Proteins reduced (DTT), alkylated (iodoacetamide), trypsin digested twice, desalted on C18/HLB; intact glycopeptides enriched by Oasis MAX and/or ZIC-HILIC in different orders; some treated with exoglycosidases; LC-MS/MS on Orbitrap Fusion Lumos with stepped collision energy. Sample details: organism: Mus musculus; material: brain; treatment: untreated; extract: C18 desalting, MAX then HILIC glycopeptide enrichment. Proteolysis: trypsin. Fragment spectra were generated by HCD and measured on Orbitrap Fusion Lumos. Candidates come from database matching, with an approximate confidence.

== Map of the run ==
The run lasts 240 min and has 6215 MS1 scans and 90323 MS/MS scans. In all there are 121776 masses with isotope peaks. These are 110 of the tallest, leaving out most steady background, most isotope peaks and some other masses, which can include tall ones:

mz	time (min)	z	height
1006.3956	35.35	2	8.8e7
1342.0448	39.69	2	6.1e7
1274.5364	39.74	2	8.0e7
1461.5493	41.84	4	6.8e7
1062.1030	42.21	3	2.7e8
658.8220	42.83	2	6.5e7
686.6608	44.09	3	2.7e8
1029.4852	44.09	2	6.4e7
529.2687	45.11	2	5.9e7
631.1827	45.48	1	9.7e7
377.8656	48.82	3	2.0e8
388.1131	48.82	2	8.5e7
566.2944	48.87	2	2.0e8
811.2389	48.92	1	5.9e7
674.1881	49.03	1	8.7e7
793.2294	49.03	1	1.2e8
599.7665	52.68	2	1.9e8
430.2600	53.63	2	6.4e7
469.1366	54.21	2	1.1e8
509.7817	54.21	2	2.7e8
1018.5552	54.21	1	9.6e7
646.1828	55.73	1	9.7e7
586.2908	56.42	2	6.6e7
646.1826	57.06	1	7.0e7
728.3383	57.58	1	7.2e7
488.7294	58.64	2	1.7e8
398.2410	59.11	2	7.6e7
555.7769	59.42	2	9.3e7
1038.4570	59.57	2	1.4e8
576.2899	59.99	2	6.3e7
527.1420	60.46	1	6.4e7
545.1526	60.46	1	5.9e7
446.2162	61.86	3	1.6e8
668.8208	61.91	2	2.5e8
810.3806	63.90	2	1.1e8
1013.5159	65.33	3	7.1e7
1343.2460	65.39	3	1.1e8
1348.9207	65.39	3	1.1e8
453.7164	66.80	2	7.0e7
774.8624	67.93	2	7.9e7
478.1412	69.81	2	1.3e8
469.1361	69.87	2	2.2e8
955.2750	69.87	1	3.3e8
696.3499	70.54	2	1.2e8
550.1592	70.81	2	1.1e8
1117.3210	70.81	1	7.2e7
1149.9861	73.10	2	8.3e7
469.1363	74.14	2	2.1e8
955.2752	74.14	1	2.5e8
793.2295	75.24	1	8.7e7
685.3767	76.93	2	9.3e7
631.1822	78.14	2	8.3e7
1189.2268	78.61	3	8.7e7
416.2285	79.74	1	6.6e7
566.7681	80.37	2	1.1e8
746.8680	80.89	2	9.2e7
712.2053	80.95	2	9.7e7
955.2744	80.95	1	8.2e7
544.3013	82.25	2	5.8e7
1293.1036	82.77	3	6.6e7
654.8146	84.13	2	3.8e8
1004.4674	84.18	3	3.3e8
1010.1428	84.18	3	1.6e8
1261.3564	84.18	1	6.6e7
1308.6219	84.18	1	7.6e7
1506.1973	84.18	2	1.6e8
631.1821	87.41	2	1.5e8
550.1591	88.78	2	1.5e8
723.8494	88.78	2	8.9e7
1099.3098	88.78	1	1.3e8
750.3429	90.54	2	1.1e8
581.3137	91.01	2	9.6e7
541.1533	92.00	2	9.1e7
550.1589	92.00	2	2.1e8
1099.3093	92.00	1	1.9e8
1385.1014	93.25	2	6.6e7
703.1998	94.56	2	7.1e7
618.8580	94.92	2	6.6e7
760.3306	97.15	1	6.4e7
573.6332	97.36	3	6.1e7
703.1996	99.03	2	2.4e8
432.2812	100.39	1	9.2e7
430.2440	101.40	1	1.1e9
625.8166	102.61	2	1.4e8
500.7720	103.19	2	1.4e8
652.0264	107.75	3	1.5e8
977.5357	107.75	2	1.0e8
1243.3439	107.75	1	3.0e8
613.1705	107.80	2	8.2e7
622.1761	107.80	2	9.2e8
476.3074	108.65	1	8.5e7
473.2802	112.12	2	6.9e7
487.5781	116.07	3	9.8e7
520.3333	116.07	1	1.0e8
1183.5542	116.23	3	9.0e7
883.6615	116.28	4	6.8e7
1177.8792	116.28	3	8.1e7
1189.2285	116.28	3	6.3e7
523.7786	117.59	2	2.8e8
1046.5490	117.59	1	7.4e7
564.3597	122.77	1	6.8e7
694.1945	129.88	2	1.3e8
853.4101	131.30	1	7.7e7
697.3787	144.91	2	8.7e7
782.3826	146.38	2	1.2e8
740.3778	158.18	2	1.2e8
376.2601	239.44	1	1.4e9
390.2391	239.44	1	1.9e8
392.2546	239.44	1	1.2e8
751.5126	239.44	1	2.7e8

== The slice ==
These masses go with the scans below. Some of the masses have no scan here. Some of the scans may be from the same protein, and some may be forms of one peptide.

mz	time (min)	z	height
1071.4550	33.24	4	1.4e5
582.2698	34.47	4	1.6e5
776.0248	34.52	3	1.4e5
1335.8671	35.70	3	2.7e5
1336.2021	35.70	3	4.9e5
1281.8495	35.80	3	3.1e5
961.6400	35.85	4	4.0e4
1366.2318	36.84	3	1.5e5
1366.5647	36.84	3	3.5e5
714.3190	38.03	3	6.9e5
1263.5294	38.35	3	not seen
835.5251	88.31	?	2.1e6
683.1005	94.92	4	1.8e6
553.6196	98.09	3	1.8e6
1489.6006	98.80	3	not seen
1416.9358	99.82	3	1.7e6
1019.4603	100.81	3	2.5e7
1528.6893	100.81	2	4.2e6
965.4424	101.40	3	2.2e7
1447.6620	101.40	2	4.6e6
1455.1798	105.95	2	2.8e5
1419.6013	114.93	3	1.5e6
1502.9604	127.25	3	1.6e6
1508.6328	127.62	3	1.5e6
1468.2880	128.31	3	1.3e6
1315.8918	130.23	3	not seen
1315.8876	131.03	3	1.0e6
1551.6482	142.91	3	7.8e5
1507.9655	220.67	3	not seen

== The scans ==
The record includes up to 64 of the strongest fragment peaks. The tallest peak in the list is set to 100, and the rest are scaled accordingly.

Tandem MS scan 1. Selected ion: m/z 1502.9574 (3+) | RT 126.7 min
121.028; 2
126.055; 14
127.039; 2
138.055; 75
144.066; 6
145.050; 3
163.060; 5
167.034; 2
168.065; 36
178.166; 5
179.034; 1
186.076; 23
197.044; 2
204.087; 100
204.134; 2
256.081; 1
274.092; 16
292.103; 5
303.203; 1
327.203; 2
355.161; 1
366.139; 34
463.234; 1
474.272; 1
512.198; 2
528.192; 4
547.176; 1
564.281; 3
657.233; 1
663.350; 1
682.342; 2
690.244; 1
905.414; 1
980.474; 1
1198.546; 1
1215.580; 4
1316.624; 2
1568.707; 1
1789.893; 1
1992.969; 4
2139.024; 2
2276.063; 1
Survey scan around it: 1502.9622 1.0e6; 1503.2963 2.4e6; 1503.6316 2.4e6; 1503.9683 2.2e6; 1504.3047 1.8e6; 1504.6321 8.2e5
Peptide call: unknown

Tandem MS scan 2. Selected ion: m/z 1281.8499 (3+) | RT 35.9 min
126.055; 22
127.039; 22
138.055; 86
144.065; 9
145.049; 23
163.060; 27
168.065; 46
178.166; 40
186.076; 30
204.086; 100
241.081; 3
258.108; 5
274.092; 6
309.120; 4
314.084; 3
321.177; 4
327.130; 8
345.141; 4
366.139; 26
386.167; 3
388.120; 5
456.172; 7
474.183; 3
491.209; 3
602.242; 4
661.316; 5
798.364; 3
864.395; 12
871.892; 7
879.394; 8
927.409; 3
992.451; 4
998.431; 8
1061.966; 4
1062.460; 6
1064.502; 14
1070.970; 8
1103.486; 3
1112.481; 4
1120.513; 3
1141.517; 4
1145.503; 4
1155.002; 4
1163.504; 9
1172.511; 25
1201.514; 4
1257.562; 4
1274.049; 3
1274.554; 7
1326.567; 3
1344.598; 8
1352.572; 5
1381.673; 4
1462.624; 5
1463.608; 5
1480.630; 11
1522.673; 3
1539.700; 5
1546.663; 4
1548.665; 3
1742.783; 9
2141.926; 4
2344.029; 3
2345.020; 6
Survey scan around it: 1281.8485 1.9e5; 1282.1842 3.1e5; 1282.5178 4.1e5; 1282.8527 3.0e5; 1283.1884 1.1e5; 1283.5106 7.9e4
Peptide call: ESQEQPVSDSHQQPN[Glycan:HexNAc2Hex8]ESSK (prob. 0.90)
What each peak is: 138.06 -> ox HexNAc fragment; 144.07 -> ox HexNAc fragment; 168.07 -> ox HexNAc-2H2O; 186.08 -> ox HexNAc-H2O; 204.09 -> ox HexNAc; 258.11 -> QE internal; 321.18 -> y3; 327.13 -> b3-H2O; 345.14 -> b3; 366.14 -> ox HexHexNAc; 386.17 -> QEQ internal; 456.17 -> b4-H2O; 474.18 -> b4; 602.24 -> b5; 661.32 -> y6; 798.36 -> b7; 1070.97 -> Y0 2+; 1141.52 -> y10; 1172.51 -> Y1 2+; 1274.05 -> Y2 2+; 1274.55 -> Y2 2+ isotope; 1326.57 -> y12-NH3; 1352.57 -> b12; 1462.62 -> b13-H2O; 1463.61 -> b13-NH3; 1480.63 -> b13; 1522.67 -> y14-NH3; 1539.70 -> y14; 2344.03 -> Y1; 2345.02 -> Y1 isotope

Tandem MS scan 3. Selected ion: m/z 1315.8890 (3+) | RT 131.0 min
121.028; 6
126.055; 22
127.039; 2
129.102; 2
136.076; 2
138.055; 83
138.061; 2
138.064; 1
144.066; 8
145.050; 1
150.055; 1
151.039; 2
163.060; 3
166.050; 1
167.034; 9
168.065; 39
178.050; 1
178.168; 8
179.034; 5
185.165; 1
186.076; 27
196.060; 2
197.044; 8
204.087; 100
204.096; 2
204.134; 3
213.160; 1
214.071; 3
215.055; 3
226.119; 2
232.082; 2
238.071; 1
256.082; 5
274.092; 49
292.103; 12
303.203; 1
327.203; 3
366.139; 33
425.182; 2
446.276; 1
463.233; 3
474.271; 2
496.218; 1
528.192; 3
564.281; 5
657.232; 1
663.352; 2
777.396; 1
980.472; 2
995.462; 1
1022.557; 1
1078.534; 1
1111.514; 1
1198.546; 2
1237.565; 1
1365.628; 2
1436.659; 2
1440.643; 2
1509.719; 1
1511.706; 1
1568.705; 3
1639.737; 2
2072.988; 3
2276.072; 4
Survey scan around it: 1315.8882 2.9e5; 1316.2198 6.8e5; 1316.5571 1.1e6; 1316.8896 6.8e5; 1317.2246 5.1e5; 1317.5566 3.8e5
Peptide call: VINFYAGANQSMNVTC[Carbamidomethyl]VGK + an N-glycan of composition HexNAc3Hex6NeuAc1 (+1872.650 Da) (site open) (prob. 0.90)
What each peak is: 129.10 -> y1-H2O; 136.08 -> Imm-Y; 138.06 -> ox HexNAc fragment; 144.07 -> ox HexNAc fragment; 168.07 -> ox HexNAc-2H2O; 185.17 -> a2; 186.08 -> ox HexNAc-H2O; 204.09 -> ox HexNAc; 204.13 -> y2; 213.16 -> b2; 274.09 -> ox NeuAc-H2O; 292.10 -> ox NeuAc; 303.20 -> y3; 327.20 -> b3; 366.14 -> ox HexHexNAc; 425.18 -> NFY internal; 446.28 -> a4; 463.23 -> y4; 474.27 -> b4; 496.22 -> NFYA internal; 528.19 -> ox Hex2HexNAc; 564.28 -> y5; 657.23 -> ox HexHexNAcNeuAc; 663.35 -> y6; 777.40 -> y7; 995.46 -> y9; 1078.53 -> b10; 1237.57 -> y11; 1365.63 -> y13; 1436.66 -> y14; 1509.72 -> b14; 2072.99 -> Y0; 2276.07 -> Y1

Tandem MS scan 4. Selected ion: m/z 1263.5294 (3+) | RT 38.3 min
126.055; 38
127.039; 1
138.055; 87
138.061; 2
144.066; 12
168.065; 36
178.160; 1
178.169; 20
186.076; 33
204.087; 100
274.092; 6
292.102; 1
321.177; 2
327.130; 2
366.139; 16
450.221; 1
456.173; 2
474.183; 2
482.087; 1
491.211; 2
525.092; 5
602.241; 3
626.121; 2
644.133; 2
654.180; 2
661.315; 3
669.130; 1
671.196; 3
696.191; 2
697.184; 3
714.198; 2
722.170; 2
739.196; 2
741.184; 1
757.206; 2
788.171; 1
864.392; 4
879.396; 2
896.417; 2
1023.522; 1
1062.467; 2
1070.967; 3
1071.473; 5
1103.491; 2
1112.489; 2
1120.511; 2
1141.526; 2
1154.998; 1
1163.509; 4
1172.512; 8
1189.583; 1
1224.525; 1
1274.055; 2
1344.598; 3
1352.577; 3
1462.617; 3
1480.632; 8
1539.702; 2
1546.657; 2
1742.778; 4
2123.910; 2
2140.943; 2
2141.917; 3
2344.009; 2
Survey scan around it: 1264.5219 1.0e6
Peptide call: ESQEQPVSDSHQQPNESSK, glycosylated (about 1648 Da of glycan, composition uncertain) (prob. 0.90)
What each peak is: 138.06 -> ox HexNAc fragment; 144.07 -> ox HexNAc fragment; 168.07 -> ox HexNAc-2H2O; 186.08 -> ox HexNAc-H2O; 204.09 -> ox HexNAc; 321.18 -> y3; 327.13 -> b3-H2O; 366.14 -> ox HexHexNAc; 450.22 -> y4; 456.17 -> b4-H2O; 474.18 -> b4; 602.24 -> b5; 661.32 -> y6; 1070.97 -> Y0 2+; 1071.47 -> Y0 2+ isotope; 1141.53 -> y10; 1172.51 -> Y1 2+; 1224.53 -> b11; 1274.06 -> Y2 2+; 1352.58 -> b12; 1462.62 -> b13-H2O; 1480.63 -> b13; 1539.70 -> y14; 2140.94 -> Y0; 2344.01 -> Y1

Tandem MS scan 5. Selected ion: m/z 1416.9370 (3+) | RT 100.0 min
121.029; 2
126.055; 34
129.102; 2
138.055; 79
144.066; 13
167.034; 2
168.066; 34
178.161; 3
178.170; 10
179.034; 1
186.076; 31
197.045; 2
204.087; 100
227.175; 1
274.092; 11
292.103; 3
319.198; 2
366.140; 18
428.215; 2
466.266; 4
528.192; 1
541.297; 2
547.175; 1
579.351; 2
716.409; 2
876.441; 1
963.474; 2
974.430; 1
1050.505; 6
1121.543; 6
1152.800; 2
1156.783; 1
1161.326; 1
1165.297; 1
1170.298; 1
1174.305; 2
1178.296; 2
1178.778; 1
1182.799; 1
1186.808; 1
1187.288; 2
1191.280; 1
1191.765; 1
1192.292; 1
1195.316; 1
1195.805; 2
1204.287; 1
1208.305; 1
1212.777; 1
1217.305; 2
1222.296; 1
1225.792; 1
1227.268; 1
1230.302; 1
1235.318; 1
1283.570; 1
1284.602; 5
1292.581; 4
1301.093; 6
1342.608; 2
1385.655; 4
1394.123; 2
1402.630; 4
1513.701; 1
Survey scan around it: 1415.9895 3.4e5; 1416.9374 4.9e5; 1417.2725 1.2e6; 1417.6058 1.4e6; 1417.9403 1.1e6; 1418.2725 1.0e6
Peptide call: ILDQAC[Carbamidomethyl]GTDNQTYASSC[Carbamidomethyl]HLFATK plus an N-glycan near 1648 Da; its composition is open (prob. 0.90)
What each peak is: 129.10 -> y1-H2O; 138.06 -> ox HexNAc fragment; 144.07 -> ox HexNAc fragment; 168.07 -> ox HexNAc-2H2O; 186.08 -> ox HexNAc-H2O; 204.09 -> ox HexNAc; 227.18 -> b2; 319.20 -> y3; 366.14 -> ox HexHexNAc; 428.22 -> LDQA internal; 466.27 -> y4; 528.19 -> ox Hex2HexNAc; 541.30 -> b5; 579.35 -> y5; 716.41 -> y6; 876.44 -> y7; 963.47 -> y8; 974.43 -> b9; 1050.51 -> y9; 1121.54 -> y10; 1284.60 -> y11; 1301.09 -> Y0 2+; 1385.66 -> y12; 1402.63 -> Y1 2+; 1513.70 -> y13

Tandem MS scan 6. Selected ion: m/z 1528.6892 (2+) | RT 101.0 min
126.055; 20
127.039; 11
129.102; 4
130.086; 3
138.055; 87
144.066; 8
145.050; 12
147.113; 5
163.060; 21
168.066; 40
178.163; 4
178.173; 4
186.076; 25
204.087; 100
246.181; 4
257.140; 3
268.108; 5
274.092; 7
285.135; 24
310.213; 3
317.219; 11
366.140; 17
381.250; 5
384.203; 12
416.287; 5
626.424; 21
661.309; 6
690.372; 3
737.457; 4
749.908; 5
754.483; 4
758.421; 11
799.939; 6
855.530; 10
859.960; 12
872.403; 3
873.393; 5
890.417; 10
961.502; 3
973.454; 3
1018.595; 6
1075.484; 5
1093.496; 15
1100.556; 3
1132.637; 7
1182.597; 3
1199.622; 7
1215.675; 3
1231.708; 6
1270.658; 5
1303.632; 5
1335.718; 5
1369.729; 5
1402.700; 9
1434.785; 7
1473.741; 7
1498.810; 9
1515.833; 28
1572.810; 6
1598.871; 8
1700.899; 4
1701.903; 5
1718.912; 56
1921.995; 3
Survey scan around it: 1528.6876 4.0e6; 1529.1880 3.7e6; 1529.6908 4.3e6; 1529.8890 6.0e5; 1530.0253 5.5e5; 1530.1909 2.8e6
Peptide call: FHVNYTQPLVAVK with an N-glycan of about 1541 Da, composition not settled (prob. 0.90)
What each peak is: 129.10 -> y1-H2O; 130.09 -> y1-NH3; 138.06 -> ox HexNAc fragment; 144.07 -> ox HexNAc fragment; 147.11 -> y1; 168.07 -> ox HexNAc-2H2O; 186.08 -> ox HexNAc-H2O; 204.09 -> ox HexNAc; 246.18 -> y2; 257.14 -> a2; 285.14 -> b2; 310.21 -> PLV internal; 317.22 -> y3; 366.14 -> ox HexHexNAc; 381.25 -> PLVA internal; 384.20 -> b3; 416.29 -> y4; 626.42 -> y6; 661.31 -> b5; 737.46 -> y7-NH3; 754.48 -> y7; 758.42 -> Y0 2+; 855.53 -> y8; 859.96 -> Y1 2+; 872.40 -> b7-H2O; 873.39 -> b7-NH3; 890.42 -> b7; 961.50 -> Y2 2+; 1018.60 -> y9; 1100.56 -> b9; 1132.64 -> y10; 1182.60 -> b10-NH3; 1199.62 -> b10; 1231.71 -> y11; 1270.66 -> b11; 1369.73 -> b12; 1515.83 -> Y0; 1718.91 -> Y1; 1922.00 -> Y2

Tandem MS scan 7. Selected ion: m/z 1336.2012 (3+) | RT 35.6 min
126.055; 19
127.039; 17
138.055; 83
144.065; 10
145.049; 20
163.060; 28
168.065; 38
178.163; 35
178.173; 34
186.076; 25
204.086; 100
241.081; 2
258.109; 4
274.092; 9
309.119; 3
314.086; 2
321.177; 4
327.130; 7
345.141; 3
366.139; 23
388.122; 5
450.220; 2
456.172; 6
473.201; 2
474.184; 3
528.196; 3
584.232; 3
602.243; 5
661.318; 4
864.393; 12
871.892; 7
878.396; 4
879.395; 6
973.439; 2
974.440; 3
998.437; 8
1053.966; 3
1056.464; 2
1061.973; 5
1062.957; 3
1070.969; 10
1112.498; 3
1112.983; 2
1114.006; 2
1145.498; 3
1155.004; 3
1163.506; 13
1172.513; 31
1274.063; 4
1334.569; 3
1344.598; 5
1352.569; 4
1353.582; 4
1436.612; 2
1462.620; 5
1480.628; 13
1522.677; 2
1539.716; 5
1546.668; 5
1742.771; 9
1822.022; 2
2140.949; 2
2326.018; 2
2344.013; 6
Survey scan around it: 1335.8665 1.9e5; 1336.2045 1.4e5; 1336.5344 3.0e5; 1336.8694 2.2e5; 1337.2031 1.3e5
Peptide call: ESQEQPVSDSHQQPNESSK carrying about 1865 Da of N-glycan of unsettled composition, taking the precursor as the M+1 isotope peak (prob. 0.90)
What each peak is: 138.06 -> ox HexNAc fragment; 144.07 -> ox HexNAc fragment; 168.07 -> ox HexNAc-2H2O; 186.08 -> ox HexNAc-H2O; 204.09 -> ox HexNAc; 258.11 -> QE internal; 321.18 -> y3; 327.13 -> b3-H2O; 345.14 -> b3; 366.14 -> ox HexHexNAc; 450.22 -> y4; 456.17 -> b4-H2O; 473.20 -> SQEQ internal; 474.18 -> b4; 528.20 -> ox Hex2HexNAc; 584.23 -> b5-H2O; 602.24 -> b5; 661.32 -> y6; 1070.97 -> Y0 2+; 1172.51 -> Y1 2+; 1274.06 -> Y2 2+; 1334.57 -> b12-H2O; 1352.57 -> b12; 1353.58 -> b12 isotope; 1462.62 -> b13-H2O; 1480.63 -> b13; 1522.68 -> y14-NH3; 1539.72 -> y14; 2140.95 -> Y0; 2344.01 -> Y1

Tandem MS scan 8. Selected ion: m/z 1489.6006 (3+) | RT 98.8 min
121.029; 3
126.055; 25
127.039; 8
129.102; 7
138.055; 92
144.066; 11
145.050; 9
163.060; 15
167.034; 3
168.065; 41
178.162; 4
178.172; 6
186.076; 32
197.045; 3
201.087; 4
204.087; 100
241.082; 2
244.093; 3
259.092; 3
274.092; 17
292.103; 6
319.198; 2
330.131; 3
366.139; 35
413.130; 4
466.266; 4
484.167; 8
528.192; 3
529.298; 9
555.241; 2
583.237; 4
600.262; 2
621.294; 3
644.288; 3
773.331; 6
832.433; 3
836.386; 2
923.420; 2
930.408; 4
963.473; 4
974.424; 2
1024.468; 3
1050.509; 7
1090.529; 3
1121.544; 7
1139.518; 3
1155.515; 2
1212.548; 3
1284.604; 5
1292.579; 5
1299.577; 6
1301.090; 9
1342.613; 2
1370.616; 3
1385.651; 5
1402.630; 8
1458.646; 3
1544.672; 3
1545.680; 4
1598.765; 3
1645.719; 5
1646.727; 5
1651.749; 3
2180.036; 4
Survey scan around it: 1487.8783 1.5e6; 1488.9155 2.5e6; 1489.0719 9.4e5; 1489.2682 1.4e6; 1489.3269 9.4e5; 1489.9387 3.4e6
Peptide call: ILDQAC[Carbamidomethyl]GTDNQTYASSC[Carbamidomethyl]HLFATK carrying about 1865 Da of N-glycan of unsettled composition, taking the precursor as the M+1 isotope peak (prob. 0.90)
What each peak is: 129.10 -> y1-H2O; 138.06 -> ox HexNAc fragment; 144.07 -> ox HexNAc fragment; 168.07 -> ox HexNAc-2H2O; 186.08 -> ox HexNAc-H2O; 204.09 -> ox HexNAc; 244.09 -> DQ internal; 319.20 -> y3; 366.14 -> ox HexHexNAc; 466.27 -> y4; 528.19 -> ox Hex2HexNAc; 963.47 -> y8; 974.42 -> b9; 1050.51 -> y9; 1121.54 -> y10; 1284.60 -> y11; 1301.09 -> Y0 2+; 1385.65 -> y12; 1402.63 -> Y1 2+

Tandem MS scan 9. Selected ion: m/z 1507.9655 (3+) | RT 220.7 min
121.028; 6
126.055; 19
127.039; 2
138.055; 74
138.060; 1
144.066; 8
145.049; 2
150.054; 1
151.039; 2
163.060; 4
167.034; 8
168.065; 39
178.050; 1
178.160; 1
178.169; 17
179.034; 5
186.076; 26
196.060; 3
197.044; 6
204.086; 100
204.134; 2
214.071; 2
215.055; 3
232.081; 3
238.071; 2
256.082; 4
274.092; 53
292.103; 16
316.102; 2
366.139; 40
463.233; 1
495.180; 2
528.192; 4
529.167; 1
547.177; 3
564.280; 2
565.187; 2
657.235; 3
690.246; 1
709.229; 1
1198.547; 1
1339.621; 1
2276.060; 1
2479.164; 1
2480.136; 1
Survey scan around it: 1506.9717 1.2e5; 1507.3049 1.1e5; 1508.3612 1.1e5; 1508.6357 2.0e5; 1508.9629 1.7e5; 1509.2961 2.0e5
Peptide call: unidentified

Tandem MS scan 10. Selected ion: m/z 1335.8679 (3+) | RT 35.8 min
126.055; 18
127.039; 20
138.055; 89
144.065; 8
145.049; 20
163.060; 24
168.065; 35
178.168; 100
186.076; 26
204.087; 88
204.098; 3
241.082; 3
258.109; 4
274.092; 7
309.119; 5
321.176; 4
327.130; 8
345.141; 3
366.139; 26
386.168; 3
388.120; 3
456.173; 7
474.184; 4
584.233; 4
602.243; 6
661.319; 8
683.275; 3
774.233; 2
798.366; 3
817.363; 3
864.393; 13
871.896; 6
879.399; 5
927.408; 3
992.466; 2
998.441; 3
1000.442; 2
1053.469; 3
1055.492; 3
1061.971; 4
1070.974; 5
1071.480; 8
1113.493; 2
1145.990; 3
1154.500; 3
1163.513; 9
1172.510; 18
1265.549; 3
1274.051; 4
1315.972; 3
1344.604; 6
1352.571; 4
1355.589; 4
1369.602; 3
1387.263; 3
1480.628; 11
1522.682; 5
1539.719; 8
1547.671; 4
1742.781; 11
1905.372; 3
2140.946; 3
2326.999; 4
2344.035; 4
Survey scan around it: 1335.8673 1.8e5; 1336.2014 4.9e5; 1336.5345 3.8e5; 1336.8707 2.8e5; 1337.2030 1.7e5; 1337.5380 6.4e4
Peptide call: ESQEQPVSDSHQQPN[Glycan:HexNAc2Hex9]ESSK (prob. 0.90)
What each peak is: 138.06 -> ox HexNAc fragment; 144.07 -> ox HexNAc fragment; 168.07 -> ox HexNAc-2H2O; 186.08 -> ox HexNAc-H2O; 204.09 -> ox HexNAc; 258.11 -> QE internal; 321.18 -> y3; 327.13 -> b3-H2O; 345.14 -> b3; 366.14 -> ox HexHexNAc; 386.17 -> QEQ internal; 456.17 -> b4-H2O; 474.18 -> b4; 584.23 -> b5-H2O; 602.24 -> b5; 661.32 -> y6; 798.37 -> b7; 1070.97 -> Y0 2+; 1071.48 -> Y0 2+ isotope; 1172.51 -> Y1 2+; 1274.05 -> Y2 2+; 1352.57 -> b12; 1480.63 -> b13; 1522.68 -> y14-NH3; 1539.72 -> y14; 2140.95 -> Y0; 2344.04 -> Y1

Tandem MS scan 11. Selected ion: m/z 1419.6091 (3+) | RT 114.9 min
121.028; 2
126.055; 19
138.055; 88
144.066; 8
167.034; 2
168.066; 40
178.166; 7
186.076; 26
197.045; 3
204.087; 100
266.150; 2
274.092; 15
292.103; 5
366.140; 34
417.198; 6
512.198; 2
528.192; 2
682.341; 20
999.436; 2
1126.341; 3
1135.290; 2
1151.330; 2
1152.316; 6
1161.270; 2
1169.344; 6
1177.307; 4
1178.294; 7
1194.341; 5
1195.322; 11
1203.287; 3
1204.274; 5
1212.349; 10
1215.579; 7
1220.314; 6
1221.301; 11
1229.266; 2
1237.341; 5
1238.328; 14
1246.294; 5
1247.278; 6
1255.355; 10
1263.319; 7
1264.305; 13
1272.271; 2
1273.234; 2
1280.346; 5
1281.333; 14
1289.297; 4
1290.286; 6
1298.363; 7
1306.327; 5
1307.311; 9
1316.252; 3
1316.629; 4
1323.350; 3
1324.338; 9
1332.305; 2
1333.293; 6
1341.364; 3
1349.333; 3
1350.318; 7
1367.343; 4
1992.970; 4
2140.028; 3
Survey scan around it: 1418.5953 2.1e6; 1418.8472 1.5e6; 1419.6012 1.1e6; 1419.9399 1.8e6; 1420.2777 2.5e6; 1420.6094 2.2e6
Peptide call: unidentified

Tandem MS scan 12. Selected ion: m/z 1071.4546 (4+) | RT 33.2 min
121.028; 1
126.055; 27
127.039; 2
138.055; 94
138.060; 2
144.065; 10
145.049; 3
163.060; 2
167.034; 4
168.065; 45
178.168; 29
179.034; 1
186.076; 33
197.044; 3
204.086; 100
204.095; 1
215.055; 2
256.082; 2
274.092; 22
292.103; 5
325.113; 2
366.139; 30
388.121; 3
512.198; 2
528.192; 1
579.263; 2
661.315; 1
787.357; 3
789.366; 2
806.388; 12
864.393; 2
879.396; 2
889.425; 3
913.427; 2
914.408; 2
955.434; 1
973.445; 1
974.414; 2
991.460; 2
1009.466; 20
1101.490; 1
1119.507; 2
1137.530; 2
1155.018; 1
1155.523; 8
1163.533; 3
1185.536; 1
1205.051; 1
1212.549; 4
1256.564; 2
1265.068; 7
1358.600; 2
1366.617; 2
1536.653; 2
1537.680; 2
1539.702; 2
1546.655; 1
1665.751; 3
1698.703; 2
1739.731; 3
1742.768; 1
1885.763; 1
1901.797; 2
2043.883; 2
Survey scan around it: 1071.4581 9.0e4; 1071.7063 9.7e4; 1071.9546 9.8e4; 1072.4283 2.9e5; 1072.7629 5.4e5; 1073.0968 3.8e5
Peptide call: GKESQEQPVSDSHQQPNESSK with an N-glycan of about 1956 Da, composition not settled, taking the precursor as the M+1 isotope peak (prob. 0.90)
What each peak is: 138.06 -> ox HexNAc fragment; 144.07 -> ox HexNAc fragment; 168.07 -> ox HexNAc-2H2O; 186.08 -> ox HexNAc-H2O; 204.09 -> ox HexNAc; 366.14 -> ox HexHexNAc; 512.20 -> ox HexHexNAcFuc; 528.19 -> ox Hex2HexNAc; 661.32 -> y6; 787.36 -> b7; 789.37 -> y7; 1163.53 -> Y0 2+; 1185.54 -> b11; 1256.56 -> y11; 1265.07 -> Y1 2+; 1366.62 -> Y2 2+; 1537.68 -> b14; 1539.70 -> y14; 1665.75 -> b15

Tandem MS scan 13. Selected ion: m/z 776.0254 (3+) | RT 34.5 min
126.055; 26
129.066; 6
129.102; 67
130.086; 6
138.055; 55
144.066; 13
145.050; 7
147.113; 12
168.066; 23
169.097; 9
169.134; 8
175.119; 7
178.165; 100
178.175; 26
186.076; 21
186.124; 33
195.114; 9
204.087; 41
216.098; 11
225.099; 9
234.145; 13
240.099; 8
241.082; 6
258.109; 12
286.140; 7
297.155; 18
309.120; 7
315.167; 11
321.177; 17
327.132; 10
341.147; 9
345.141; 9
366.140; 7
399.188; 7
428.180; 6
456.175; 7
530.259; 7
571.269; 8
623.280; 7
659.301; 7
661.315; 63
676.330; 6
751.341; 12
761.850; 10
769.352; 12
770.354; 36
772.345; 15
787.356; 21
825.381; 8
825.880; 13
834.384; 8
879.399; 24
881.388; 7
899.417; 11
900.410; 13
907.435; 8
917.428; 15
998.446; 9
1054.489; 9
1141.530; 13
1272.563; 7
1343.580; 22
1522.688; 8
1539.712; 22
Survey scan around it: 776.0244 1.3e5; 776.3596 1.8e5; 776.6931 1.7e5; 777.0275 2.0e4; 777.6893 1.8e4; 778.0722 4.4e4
Peptide call: GKESQEQPVSDSHQQPNESSK (prob. 0.99)
What each peak is: 129.10 -> y1-H2O; 130.09 -> y1-NH3; 147.11 -> y1; 169.10 -> b2-NH3; 186.12 -> b2; 216.10 -> SQ internal; 225.10 -> SH internal; 234.15 -> y2; 240.10 -> QE-H2O internal; 258.11 -> QE internal; 297.16 -> b3-H2O; 315.17 -> b3; 321.18 -> y3; 327.13 -> ESQ-H2O internal; 341.15 -> PNE internal; 345.14 -> ESQ internal; 399.19 -> PVSD internal; 428.18 -> PNES internal; 530.26 -> b5; 571.27 -> y10 2+; 623.28 -> PVSDSH internal; 659.30 -> b6; 661.32 -> y6; 761.85 -> y14-NH3 2+; 769.35 -> b14 2+; 770.35 -> y14 2+; 772.35 -> y7-NH3; 787.36 -> b7; 825.38 -> y15-H2O 2+; 825.88 -> y15-NH3 2+; 834.38 -> y15 2+; 899.42 -> y8-H2O; 900.41 -> y8-NH3; 917.43 -> y8; 1054.49 -> y9; 1141.53 -> y10; 1272.56 -> b12; 1343.58 -> y12; 1522.69 -> y14-NH3; 1539.71 -> y14

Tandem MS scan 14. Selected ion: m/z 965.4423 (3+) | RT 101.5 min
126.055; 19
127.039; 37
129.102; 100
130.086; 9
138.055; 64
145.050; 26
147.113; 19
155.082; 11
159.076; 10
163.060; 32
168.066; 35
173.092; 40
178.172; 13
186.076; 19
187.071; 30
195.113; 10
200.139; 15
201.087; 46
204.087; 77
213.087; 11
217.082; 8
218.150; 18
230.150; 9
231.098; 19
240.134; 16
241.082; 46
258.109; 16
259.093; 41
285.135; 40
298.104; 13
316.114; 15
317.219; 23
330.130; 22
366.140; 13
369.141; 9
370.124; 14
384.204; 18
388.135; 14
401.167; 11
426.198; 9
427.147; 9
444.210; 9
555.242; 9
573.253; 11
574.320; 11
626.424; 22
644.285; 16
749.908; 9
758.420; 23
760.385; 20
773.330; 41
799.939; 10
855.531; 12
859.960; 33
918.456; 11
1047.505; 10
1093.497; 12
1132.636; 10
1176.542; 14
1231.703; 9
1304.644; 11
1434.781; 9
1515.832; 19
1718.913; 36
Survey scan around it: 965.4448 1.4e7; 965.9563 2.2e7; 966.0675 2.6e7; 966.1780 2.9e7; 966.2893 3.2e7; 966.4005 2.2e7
Peptide call: FHVN[Glycan:HexNAc2Hex6]YTQPLVAVK (prob. 0.90)
What each peak is: 129.10 -> y1-H2O; 130.09 -> y1-NH3; 138.06 -> ox HexNAc fragment; 147.11 -> y1; 168.07 -> ox HexNAc-2H2O; 186.08 -> ox HexNAc-H2O; 204.09 -> ox HexNAc; 285.14 -> b2; 317.22 -> y3; 366.14 -> ox HexHexNAc; 384.20 -> b3; 626.42 -> y6; 644.29 -> b5-NH3; 758.42 -> Y0 2+; 855.53 -> y8; 859.96 -> Y1 2+; 1132.64 -> y10; 1231.70 -> y11; 1515.83 -> Y0; 1718.91 -> Y1

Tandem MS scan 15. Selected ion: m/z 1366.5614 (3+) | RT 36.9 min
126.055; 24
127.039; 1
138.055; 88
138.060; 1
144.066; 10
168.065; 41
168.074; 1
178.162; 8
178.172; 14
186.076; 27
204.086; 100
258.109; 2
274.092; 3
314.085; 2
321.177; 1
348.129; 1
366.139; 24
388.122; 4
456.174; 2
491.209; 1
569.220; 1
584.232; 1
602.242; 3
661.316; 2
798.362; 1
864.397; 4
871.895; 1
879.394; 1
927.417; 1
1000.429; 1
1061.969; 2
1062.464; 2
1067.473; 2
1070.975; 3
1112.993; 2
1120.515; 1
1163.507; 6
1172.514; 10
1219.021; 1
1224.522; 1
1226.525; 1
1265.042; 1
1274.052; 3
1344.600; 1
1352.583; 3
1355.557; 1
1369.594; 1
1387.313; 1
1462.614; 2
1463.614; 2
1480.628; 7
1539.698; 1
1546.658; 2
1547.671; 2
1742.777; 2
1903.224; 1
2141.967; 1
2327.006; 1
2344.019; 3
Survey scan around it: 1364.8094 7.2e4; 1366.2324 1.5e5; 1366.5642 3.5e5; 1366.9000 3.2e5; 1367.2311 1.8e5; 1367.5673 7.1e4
Peptide call: ESQEQPVSDSHQQPNESSK, glycosylated (about 1956 Da of glycan, composition uncertain), taking the precursor as the M+1 isotope peak (prob. 0.90)
What each peak is: 138.06 -> ox HexNAc fragment; 144.07 -> ox HexNAc fragment; 168.07 -> ox HexNAc-2H2O; 186.08 -> ox HexNAc-H2O; 204.09 -> ox HexNAc; 258.11 -> QE internal; 321.18 -> y3; 366.14 -> ox HexHexNAc; 456.17 -> b4-H2O; 584.23 -> b5-H2O; 602.24 -> b5; 661.32 -> y6; 798.36 -> b7; 1000.43 -> b9; 1070.98 -> Y0 2+; 1172.51 -> Y1 2+; 1224.52 -> b11; 1274.05 -> Y2 2+; 1352.58 -> b12; 1462.61 -> b13-H2O; 1463.61 -> b13-NH3; 1480.63 -> b13; 1539.70 -> y14; 2344.02 -> Y1

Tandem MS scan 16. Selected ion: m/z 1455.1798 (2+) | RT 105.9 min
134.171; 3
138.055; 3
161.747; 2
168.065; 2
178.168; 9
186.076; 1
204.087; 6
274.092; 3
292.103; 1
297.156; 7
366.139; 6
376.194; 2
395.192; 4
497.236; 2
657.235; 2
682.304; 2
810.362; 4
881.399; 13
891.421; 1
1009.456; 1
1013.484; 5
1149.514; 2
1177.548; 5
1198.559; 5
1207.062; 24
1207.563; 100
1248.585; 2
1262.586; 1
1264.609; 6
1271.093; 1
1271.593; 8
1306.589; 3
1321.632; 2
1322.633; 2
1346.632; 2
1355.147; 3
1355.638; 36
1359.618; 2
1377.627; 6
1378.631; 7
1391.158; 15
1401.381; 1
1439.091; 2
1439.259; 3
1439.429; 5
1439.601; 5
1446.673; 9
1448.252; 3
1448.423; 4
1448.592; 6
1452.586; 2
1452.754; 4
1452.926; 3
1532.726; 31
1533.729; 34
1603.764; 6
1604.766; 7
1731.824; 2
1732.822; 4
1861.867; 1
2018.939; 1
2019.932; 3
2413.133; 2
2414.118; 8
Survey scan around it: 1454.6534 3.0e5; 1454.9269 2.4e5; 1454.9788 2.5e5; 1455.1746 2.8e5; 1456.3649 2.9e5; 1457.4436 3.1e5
Peptide call: [Acetyl]-SAPAQPPAEGTEGAAPGGGPPGPPPNMTSNR (prob. 0.90)
What each peak is: 297.16 -> PAQ internal; 376.19 -> y3; 395.19 -> PPAE internal; 497.24 -> b5; 891.42 -> b9; 1013.48 -> y9; 1198.56 -> y26-NH3 2+; 1207.06 -> y26 2+; 1262.59 -> y27-NH3 2+; 1264.61 -> y12; 1271.09 -> y27 2+; 1306.59 -> b14; 1321.63 -> y13; 1322.63 -> y13 isotope; 1346.63 -> y29-NH3 2+; 1355.15 -> y29 2+; 1359.62 -> b15-H2O; 1377.63 -> b15; 1378.63 -> b15 isotope; 1446.67 -> precursor-NH3 2+; 1532.73 -> y16; 1533.73 -> y16 isotope; 1603.76 -> y17; 1604.77 -> y17 isotope; 1731.82 -> y19; 1732.82 -> y19 isotope; 2018.94 -> y22; 2019.93 -> y22 isotope; 2413.13 -> y26

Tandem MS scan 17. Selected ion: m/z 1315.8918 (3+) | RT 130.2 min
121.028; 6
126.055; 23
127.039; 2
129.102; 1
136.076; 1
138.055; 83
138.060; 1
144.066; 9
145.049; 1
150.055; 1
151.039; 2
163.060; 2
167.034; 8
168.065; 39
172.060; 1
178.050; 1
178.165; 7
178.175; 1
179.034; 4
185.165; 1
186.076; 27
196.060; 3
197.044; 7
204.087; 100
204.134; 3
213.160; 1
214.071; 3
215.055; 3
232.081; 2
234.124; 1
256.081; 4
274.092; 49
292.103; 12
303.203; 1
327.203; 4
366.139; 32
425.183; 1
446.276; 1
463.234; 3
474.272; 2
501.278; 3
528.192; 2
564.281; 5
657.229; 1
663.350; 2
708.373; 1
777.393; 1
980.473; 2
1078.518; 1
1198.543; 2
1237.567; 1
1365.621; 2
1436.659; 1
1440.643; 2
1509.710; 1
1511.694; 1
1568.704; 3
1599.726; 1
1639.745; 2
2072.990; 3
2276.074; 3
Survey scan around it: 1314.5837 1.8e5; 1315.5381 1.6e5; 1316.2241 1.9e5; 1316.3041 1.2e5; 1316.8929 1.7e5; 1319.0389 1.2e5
Peptide call: VINFYAGANQSMNVTC[Carbamidomethyl]VGK + an N-glycan of composition HexNAc3Hex6NeuAc1 (+1872.650 Da) (site open) (prob. 0.90)
What each peak is: 129.10 -> y1-H2O; 136.08 -> Imm-Y; 138.06 -> ox HexNAc fragment; 144.07 -> ox HexNAc fragment; 168.07 -> ox HexNAc-2H2O; 185.17 -> a2; 186.08 -> ox HexNAc-H2O; 204.09 -> ox HexNAc; 204.13 -> y2; 213.16 -> b2; 274.09 -> ox NeuAc-H2O; 292.10 -> ox NeuAc; 303.20 -> y3; 327.20 -> b3; 366.14 -> ox HexHexNAc; 425.18 -> NFY internal; 446.28 -> a4; 463.23 -> y4; 474.27 -> b4; 528.19 -> ox Hex2HexNAc; 564.28 -> y5; 657.23 -> ox HexHexNAcNeuAc; 663.35 -> y6; 708.37 -> b6; 777.39 -> y7; 1237.57 -> y11; 1365.62 -> y13; 1436.66 -> y14; 1509.71 -> b14; 1599.73 -> y15; 2072.99 -> Y0; 2276.07 -> Y1

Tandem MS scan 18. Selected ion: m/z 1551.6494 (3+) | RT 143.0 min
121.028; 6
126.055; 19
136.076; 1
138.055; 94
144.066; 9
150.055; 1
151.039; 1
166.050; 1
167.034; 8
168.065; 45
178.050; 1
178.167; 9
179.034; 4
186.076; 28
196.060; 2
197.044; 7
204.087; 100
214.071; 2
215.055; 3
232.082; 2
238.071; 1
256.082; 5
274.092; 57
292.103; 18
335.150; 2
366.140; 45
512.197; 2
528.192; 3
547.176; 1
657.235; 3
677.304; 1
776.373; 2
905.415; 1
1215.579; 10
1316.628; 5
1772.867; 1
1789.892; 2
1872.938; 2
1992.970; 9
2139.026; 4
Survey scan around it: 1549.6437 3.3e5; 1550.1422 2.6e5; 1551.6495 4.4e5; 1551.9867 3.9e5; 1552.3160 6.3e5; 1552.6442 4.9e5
Peptide call: FLNVTPNVEVNVEC[Carbamidomethyl]R with an N-glycan of about 2862 Da, composition not settled, taking the precursor as the M+1 isotope peak (prob. 0.90)
What each peak is: 138.06 -> ox HexNAc fragment; 144.07 -> ox HexNAc fragment; 168.07 -> ox HexNAc-2H2O; 186.08 -> ox HexNAc-H2O; 204.09 -> ox HexNAc; 274.09 -> ox NeuAc-H2O; 292.10 -> ox NeuAc; 335.15 -> y2; 366.14 -> ox HexHexNAc; 512.20 -> ox HexHexNAcFuc; 528.19 -> ox Hex2HexNAc; 657.24 -> ox HexHexNAcNeuAc; 677.30 -> y5; 776.37 -> y6; 905.42 -> y7; 1215.58 -> y10; 1316.63 -> y11; 1789.89 -> Y0; 1992.97 -> Y1; 2139.03 -> Y1+Fuc

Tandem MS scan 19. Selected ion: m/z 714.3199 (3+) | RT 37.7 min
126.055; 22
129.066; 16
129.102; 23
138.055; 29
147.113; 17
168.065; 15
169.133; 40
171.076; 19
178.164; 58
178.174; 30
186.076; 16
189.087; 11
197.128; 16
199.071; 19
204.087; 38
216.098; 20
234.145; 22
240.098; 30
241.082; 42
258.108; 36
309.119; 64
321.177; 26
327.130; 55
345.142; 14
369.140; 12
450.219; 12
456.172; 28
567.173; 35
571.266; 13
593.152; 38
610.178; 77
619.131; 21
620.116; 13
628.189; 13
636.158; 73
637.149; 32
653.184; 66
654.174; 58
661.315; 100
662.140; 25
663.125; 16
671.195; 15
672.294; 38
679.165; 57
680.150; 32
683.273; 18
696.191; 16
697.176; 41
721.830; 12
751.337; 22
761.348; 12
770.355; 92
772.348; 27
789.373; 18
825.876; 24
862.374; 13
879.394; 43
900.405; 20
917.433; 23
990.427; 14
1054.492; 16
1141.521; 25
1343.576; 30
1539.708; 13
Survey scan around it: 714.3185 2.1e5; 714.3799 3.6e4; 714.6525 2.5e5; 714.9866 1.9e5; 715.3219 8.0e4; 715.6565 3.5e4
Against scan 13, this peptide measures about 185.12 Da lighter. Recurring here: scan 13's y6, y8, y9, y10, y10 2+, y12, y14 and y14 2+. Shifted by that mass: that scan's b5 to 345.14 (b3 here).
Peptide call: ESQEQPVSDSHQQPNESSK (prob. 0.98)
What each peak is: 129.10 -> y1-H2O; 147.11 -> y1; 189.09 -> a2; 199.07 -> b2-H2O; 234.15 -> y2; 321.18 -> y3; 327.13 -> b3-H2O; 345.14 -> b3; 450.22 -> y4; 456.17 -> b4-H2O; 571.27 -> y10 2+; 661.32 -> y6; 672.29 -> y12 2+; 721.83 -> y13 2+; 761.35 -> y14-H2O 2+; 770.36 -> y14 2+; 772.35 -> y7-NH3; 789.37 -> y7; 825.88 -> y15-NH3 2+; 900.41 -> y8-NH3; 917.43 -> y8; 1054.49 -> y9; 1141.52 -> y10; 1343.58 -> y12; 1539.71 -> y14

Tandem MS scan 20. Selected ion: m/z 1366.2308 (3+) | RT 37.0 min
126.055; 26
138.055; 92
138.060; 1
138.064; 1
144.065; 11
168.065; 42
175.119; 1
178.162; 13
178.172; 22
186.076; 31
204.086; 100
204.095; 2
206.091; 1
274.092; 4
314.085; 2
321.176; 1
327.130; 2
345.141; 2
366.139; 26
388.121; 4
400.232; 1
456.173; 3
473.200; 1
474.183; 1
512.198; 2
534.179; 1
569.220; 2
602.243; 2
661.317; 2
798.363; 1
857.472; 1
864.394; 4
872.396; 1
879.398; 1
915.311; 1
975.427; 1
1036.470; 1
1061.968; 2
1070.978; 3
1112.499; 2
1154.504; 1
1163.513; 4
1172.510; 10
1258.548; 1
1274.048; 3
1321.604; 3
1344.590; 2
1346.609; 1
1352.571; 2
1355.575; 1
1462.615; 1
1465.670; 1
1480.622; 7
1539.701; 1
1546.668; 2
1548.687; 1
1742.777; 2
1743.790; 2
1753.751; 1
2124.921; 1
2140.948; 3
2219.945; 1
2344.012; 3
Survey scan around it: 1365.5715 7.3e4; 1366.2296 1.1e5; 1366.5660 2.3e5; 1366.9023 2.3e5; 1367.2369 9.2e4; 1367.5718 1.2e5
Peptide call: ESQEQPVSDSHQQPNESSK plus an N-glycan near 1956 Da; its composition is open (prob. 0.90)
What each peak is: 138.06 -> ox HexNAc fragment; 144.07 -> ox HexNAc fragment; 168.07 -> ox HexNAc-2H2O; 186.08 -> ox HexNAc-H2O; 204.09 -> ox HexNAc; 321.18 -> y3; 327.13 -> b3-H2O; 345.14 -> b3; 366.14 -> ox HexHexNAc; 456.17 -> b4-H2O; 473.20 -> SQEQ internal; 474.18 -> b4; 512.20 -> ox HexHexNAcFuc; 602.24 -> b5; 661.32 -> y6; 798.36 -> b7; 1036.47 -> y9-H2O; 1070.98 -> Y0 2+; 1172.51 -> Y1 2+; 1274.05 -> Y2 2+; 1352.57 -> b12; 1462.62 -> b13-H2O; 1480.62 -> b13; 1539.70 -> y14; 2140.95 -> Y0; 2344.01 -> Y1

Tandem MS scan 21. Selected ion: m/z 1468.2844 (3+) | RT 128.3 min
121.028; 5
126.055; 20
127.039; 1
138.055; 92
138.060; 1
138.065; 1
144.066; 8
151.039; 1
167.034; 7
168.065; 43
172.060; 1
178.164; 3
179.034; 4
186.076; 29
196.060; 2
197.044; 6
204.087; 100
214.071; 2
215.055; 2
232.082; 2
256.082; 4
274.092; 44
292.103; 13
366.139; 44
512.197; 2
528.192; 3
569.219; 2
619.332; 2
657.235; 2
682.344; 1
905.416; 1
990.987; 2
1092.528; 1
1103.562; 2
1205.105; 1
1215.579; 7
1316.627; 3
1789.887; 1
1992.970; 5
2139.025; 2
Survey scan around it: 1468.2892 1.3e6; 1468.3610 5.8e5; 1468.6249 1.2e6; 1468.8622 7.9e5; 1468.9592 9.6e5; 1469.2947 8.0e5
Peptide call: FLNVTPNVEVNVEC[Carbamidomethyl]R, glycosylated (about 2612 Da of glycan, composition uncertain), taking the precursor as the M+1 isotope peak (prob. 0.90)
What each peak is: 138.06 -> ox HexNAc fragment; 144.07 -> ox HexNAc fragment; 168.07 -> ox HexNAc-2H2O; 186.08 -> ox HexNAc-H2O; 204.09 -> ox HexNAc; 274.09 -> ox NeuAc-H2O; 292.10 -> ox NeuAc; 366.14 -> ox HexHexNAc; 512.20 -> ox HexHexNAcFuc; 528.19 -> ox Hex2HexNAc; 657.24 -> ox HexHexNAcNeuAc; 905.42 -> y7; 1215.58 -> y10; 1316.63 -> y11; 1789.89 -> Y0; 1992.97 -> Y1; 2139.03 -> Y1+Fuc

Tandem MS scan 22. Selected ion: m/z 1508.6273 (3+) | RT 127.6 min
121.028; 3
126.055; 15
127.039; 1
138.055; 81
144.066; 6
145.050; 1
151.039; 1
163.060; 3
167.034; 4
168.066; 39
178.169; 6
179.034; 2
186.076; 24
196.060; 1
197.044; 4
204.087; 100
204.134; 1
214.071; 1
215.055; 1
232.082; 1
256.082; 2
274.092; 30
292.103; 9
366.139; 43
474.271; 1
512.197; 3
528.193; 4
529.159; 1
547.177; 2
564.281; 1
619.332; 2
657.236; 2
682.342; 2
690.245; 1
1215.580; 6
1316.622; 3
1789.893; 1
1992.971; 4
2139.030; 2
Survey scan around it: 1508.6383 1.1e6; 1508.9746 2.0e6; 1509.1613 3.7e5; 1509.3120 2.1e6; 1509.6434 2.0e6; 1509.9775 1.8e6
Peptide call: no reliable match

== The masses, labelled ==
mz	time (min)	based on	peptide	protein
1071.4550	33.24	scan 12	GKESQEQPVSDSHQQPNESSK plus an N-glycan near 1956 Da; its composition is open, taking the precursor as the M+1 isotope peak	Sparcl1
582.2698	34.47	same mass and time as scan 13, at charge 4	GKESQEQPVSDSHQQPNESSK	Sparcl1
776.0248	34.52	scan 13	GKESQEQPVSDSHQQPNESSK	Sparcl1
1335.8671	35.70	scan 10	ESQEQPVSDSHQQPN[Glycan:HexNAc2Hex9]ESSK	Sparcl1
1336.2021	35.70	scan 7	ESQEQPVSDSHQQPNESSK with an N-glycan of about 1865 Da, composition not settled, taking the precursor as the M+1 isotope peak	Sparcl1
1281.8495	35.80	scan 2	ESQEQPVSDSHQQPN[Glycan:HexNAc2Hex8]ESSK	Sparcl1
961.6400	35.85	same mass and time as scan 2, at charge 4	ESQEQPVSDSHQQPN[Glycan:HexNAc2Hex8]ESSK	Sparcl1
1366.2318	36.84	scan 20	ESQEQPVSDSHQQPNESSK, glycosylated (about 1956 Da of glycan, composition uncertain)	Sparcl1
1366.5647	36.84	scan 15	ESQEQPVSDSHQQPNESSK plus an N-glycan near 1956 Da; its composition is open, taking the precursor as the M+1 isotope peak	Sparcl1
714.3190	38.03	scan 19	ESQEQPVSDSHQQPNESSK	Sparcl1
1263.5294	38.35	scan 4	ESQEQPVSDSHQQPNESSK with an N-glycan of about 1648 Da, composition not settled	Sparcl1
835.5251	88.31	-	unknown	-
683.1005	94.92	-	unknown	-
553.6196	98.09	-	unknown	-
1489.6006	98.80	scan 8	ILDQAC[Carbamidomethyl]GTDNQTYASSC[Carbamidomethyl]HLFATK with an N-glycan of about 1865 Da, composition not settled, taking the precursor as the M+1 isotope peak	Sparcl1
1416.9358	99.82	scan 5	ILDQAC[Carbamidomethyl]GTDNQTYASSC[Carbamidomethyl]HLFATK with an N-glycan of about 1648 Da, composition not settled	Sparcl1
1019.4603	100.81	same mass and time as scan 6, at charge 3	FHVNYTQPLVAVK, glycosylated (about 1541 Da of glycan, composition uncertain)	Atp1b2
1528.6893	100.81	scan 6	FHVNYTQPLVAVK plus an N-glycan near 1541 Da; its composition is open	Atp1b2
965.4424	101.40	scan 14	FHVN[Glycan:HexNAc2Hex6]YTQPLVAVK	Atp1b2
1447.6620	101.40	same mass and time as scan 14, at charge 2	FHVN[Glycan:HexNAc2Hex6]YTQPLVAVK	Atp1b2
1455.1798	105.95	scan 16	[Acetyl]-SAPAQPPAEGTEGAAPGGGPPGPPPNMTSNR	Vamp1
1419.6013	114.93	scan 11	unknown	-
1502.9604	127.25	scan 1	unknown	-
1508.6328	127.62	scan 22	unknown	-
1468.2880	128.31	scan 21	FLNVTPNVEVNVEC[Carbamidomethyl]R plus an N-glycan near 2612 Da; its composition is open, taking the precursor as the M+1 isotope peak	Atp1b2
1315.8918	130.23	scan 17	VINFYAGANQSMNVTC[Carbamidomethyl]VGK, carrying an N-glycan of composition HexNAc3Hex6NeuAc1 (+1872.650 Da) at an undetermined site	Atp1b2
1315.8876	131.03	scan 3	VINFYAGANQSMNVTC[Carbamidomethyl]VGK, carrying an N-glycan of composition HexNAc3Hex6NeuAc1 (+1872.650 Da) at an undetermined site	Atp1b2
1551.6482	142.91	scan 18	FLNVTPNVEVNVEC[Carbamidomethyl]R plus an N-glycan near 2862 Da; its composition is open, taking the precursor as the M+1 isotope peak	Atp1b2
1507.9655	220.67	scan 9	unknown	-

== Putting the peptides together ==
- Scans 2, 4, 5, 7, 8, 10, 12, 13, 15, 19 and 20: 3 peptides of SPARC-like protein 1 (Sparcl1, P70663). These scans cover residues 152-172 and 453-475 of its 650 residues.
- Scans 3, 6, 14, 17, 18 and 21: 3 peptides of Sodium/potassium-transporting ATPase subunit beta-2 (Atp1b2, P14231). These scans cover residues 185-203 and 235-262 of its 290 residues.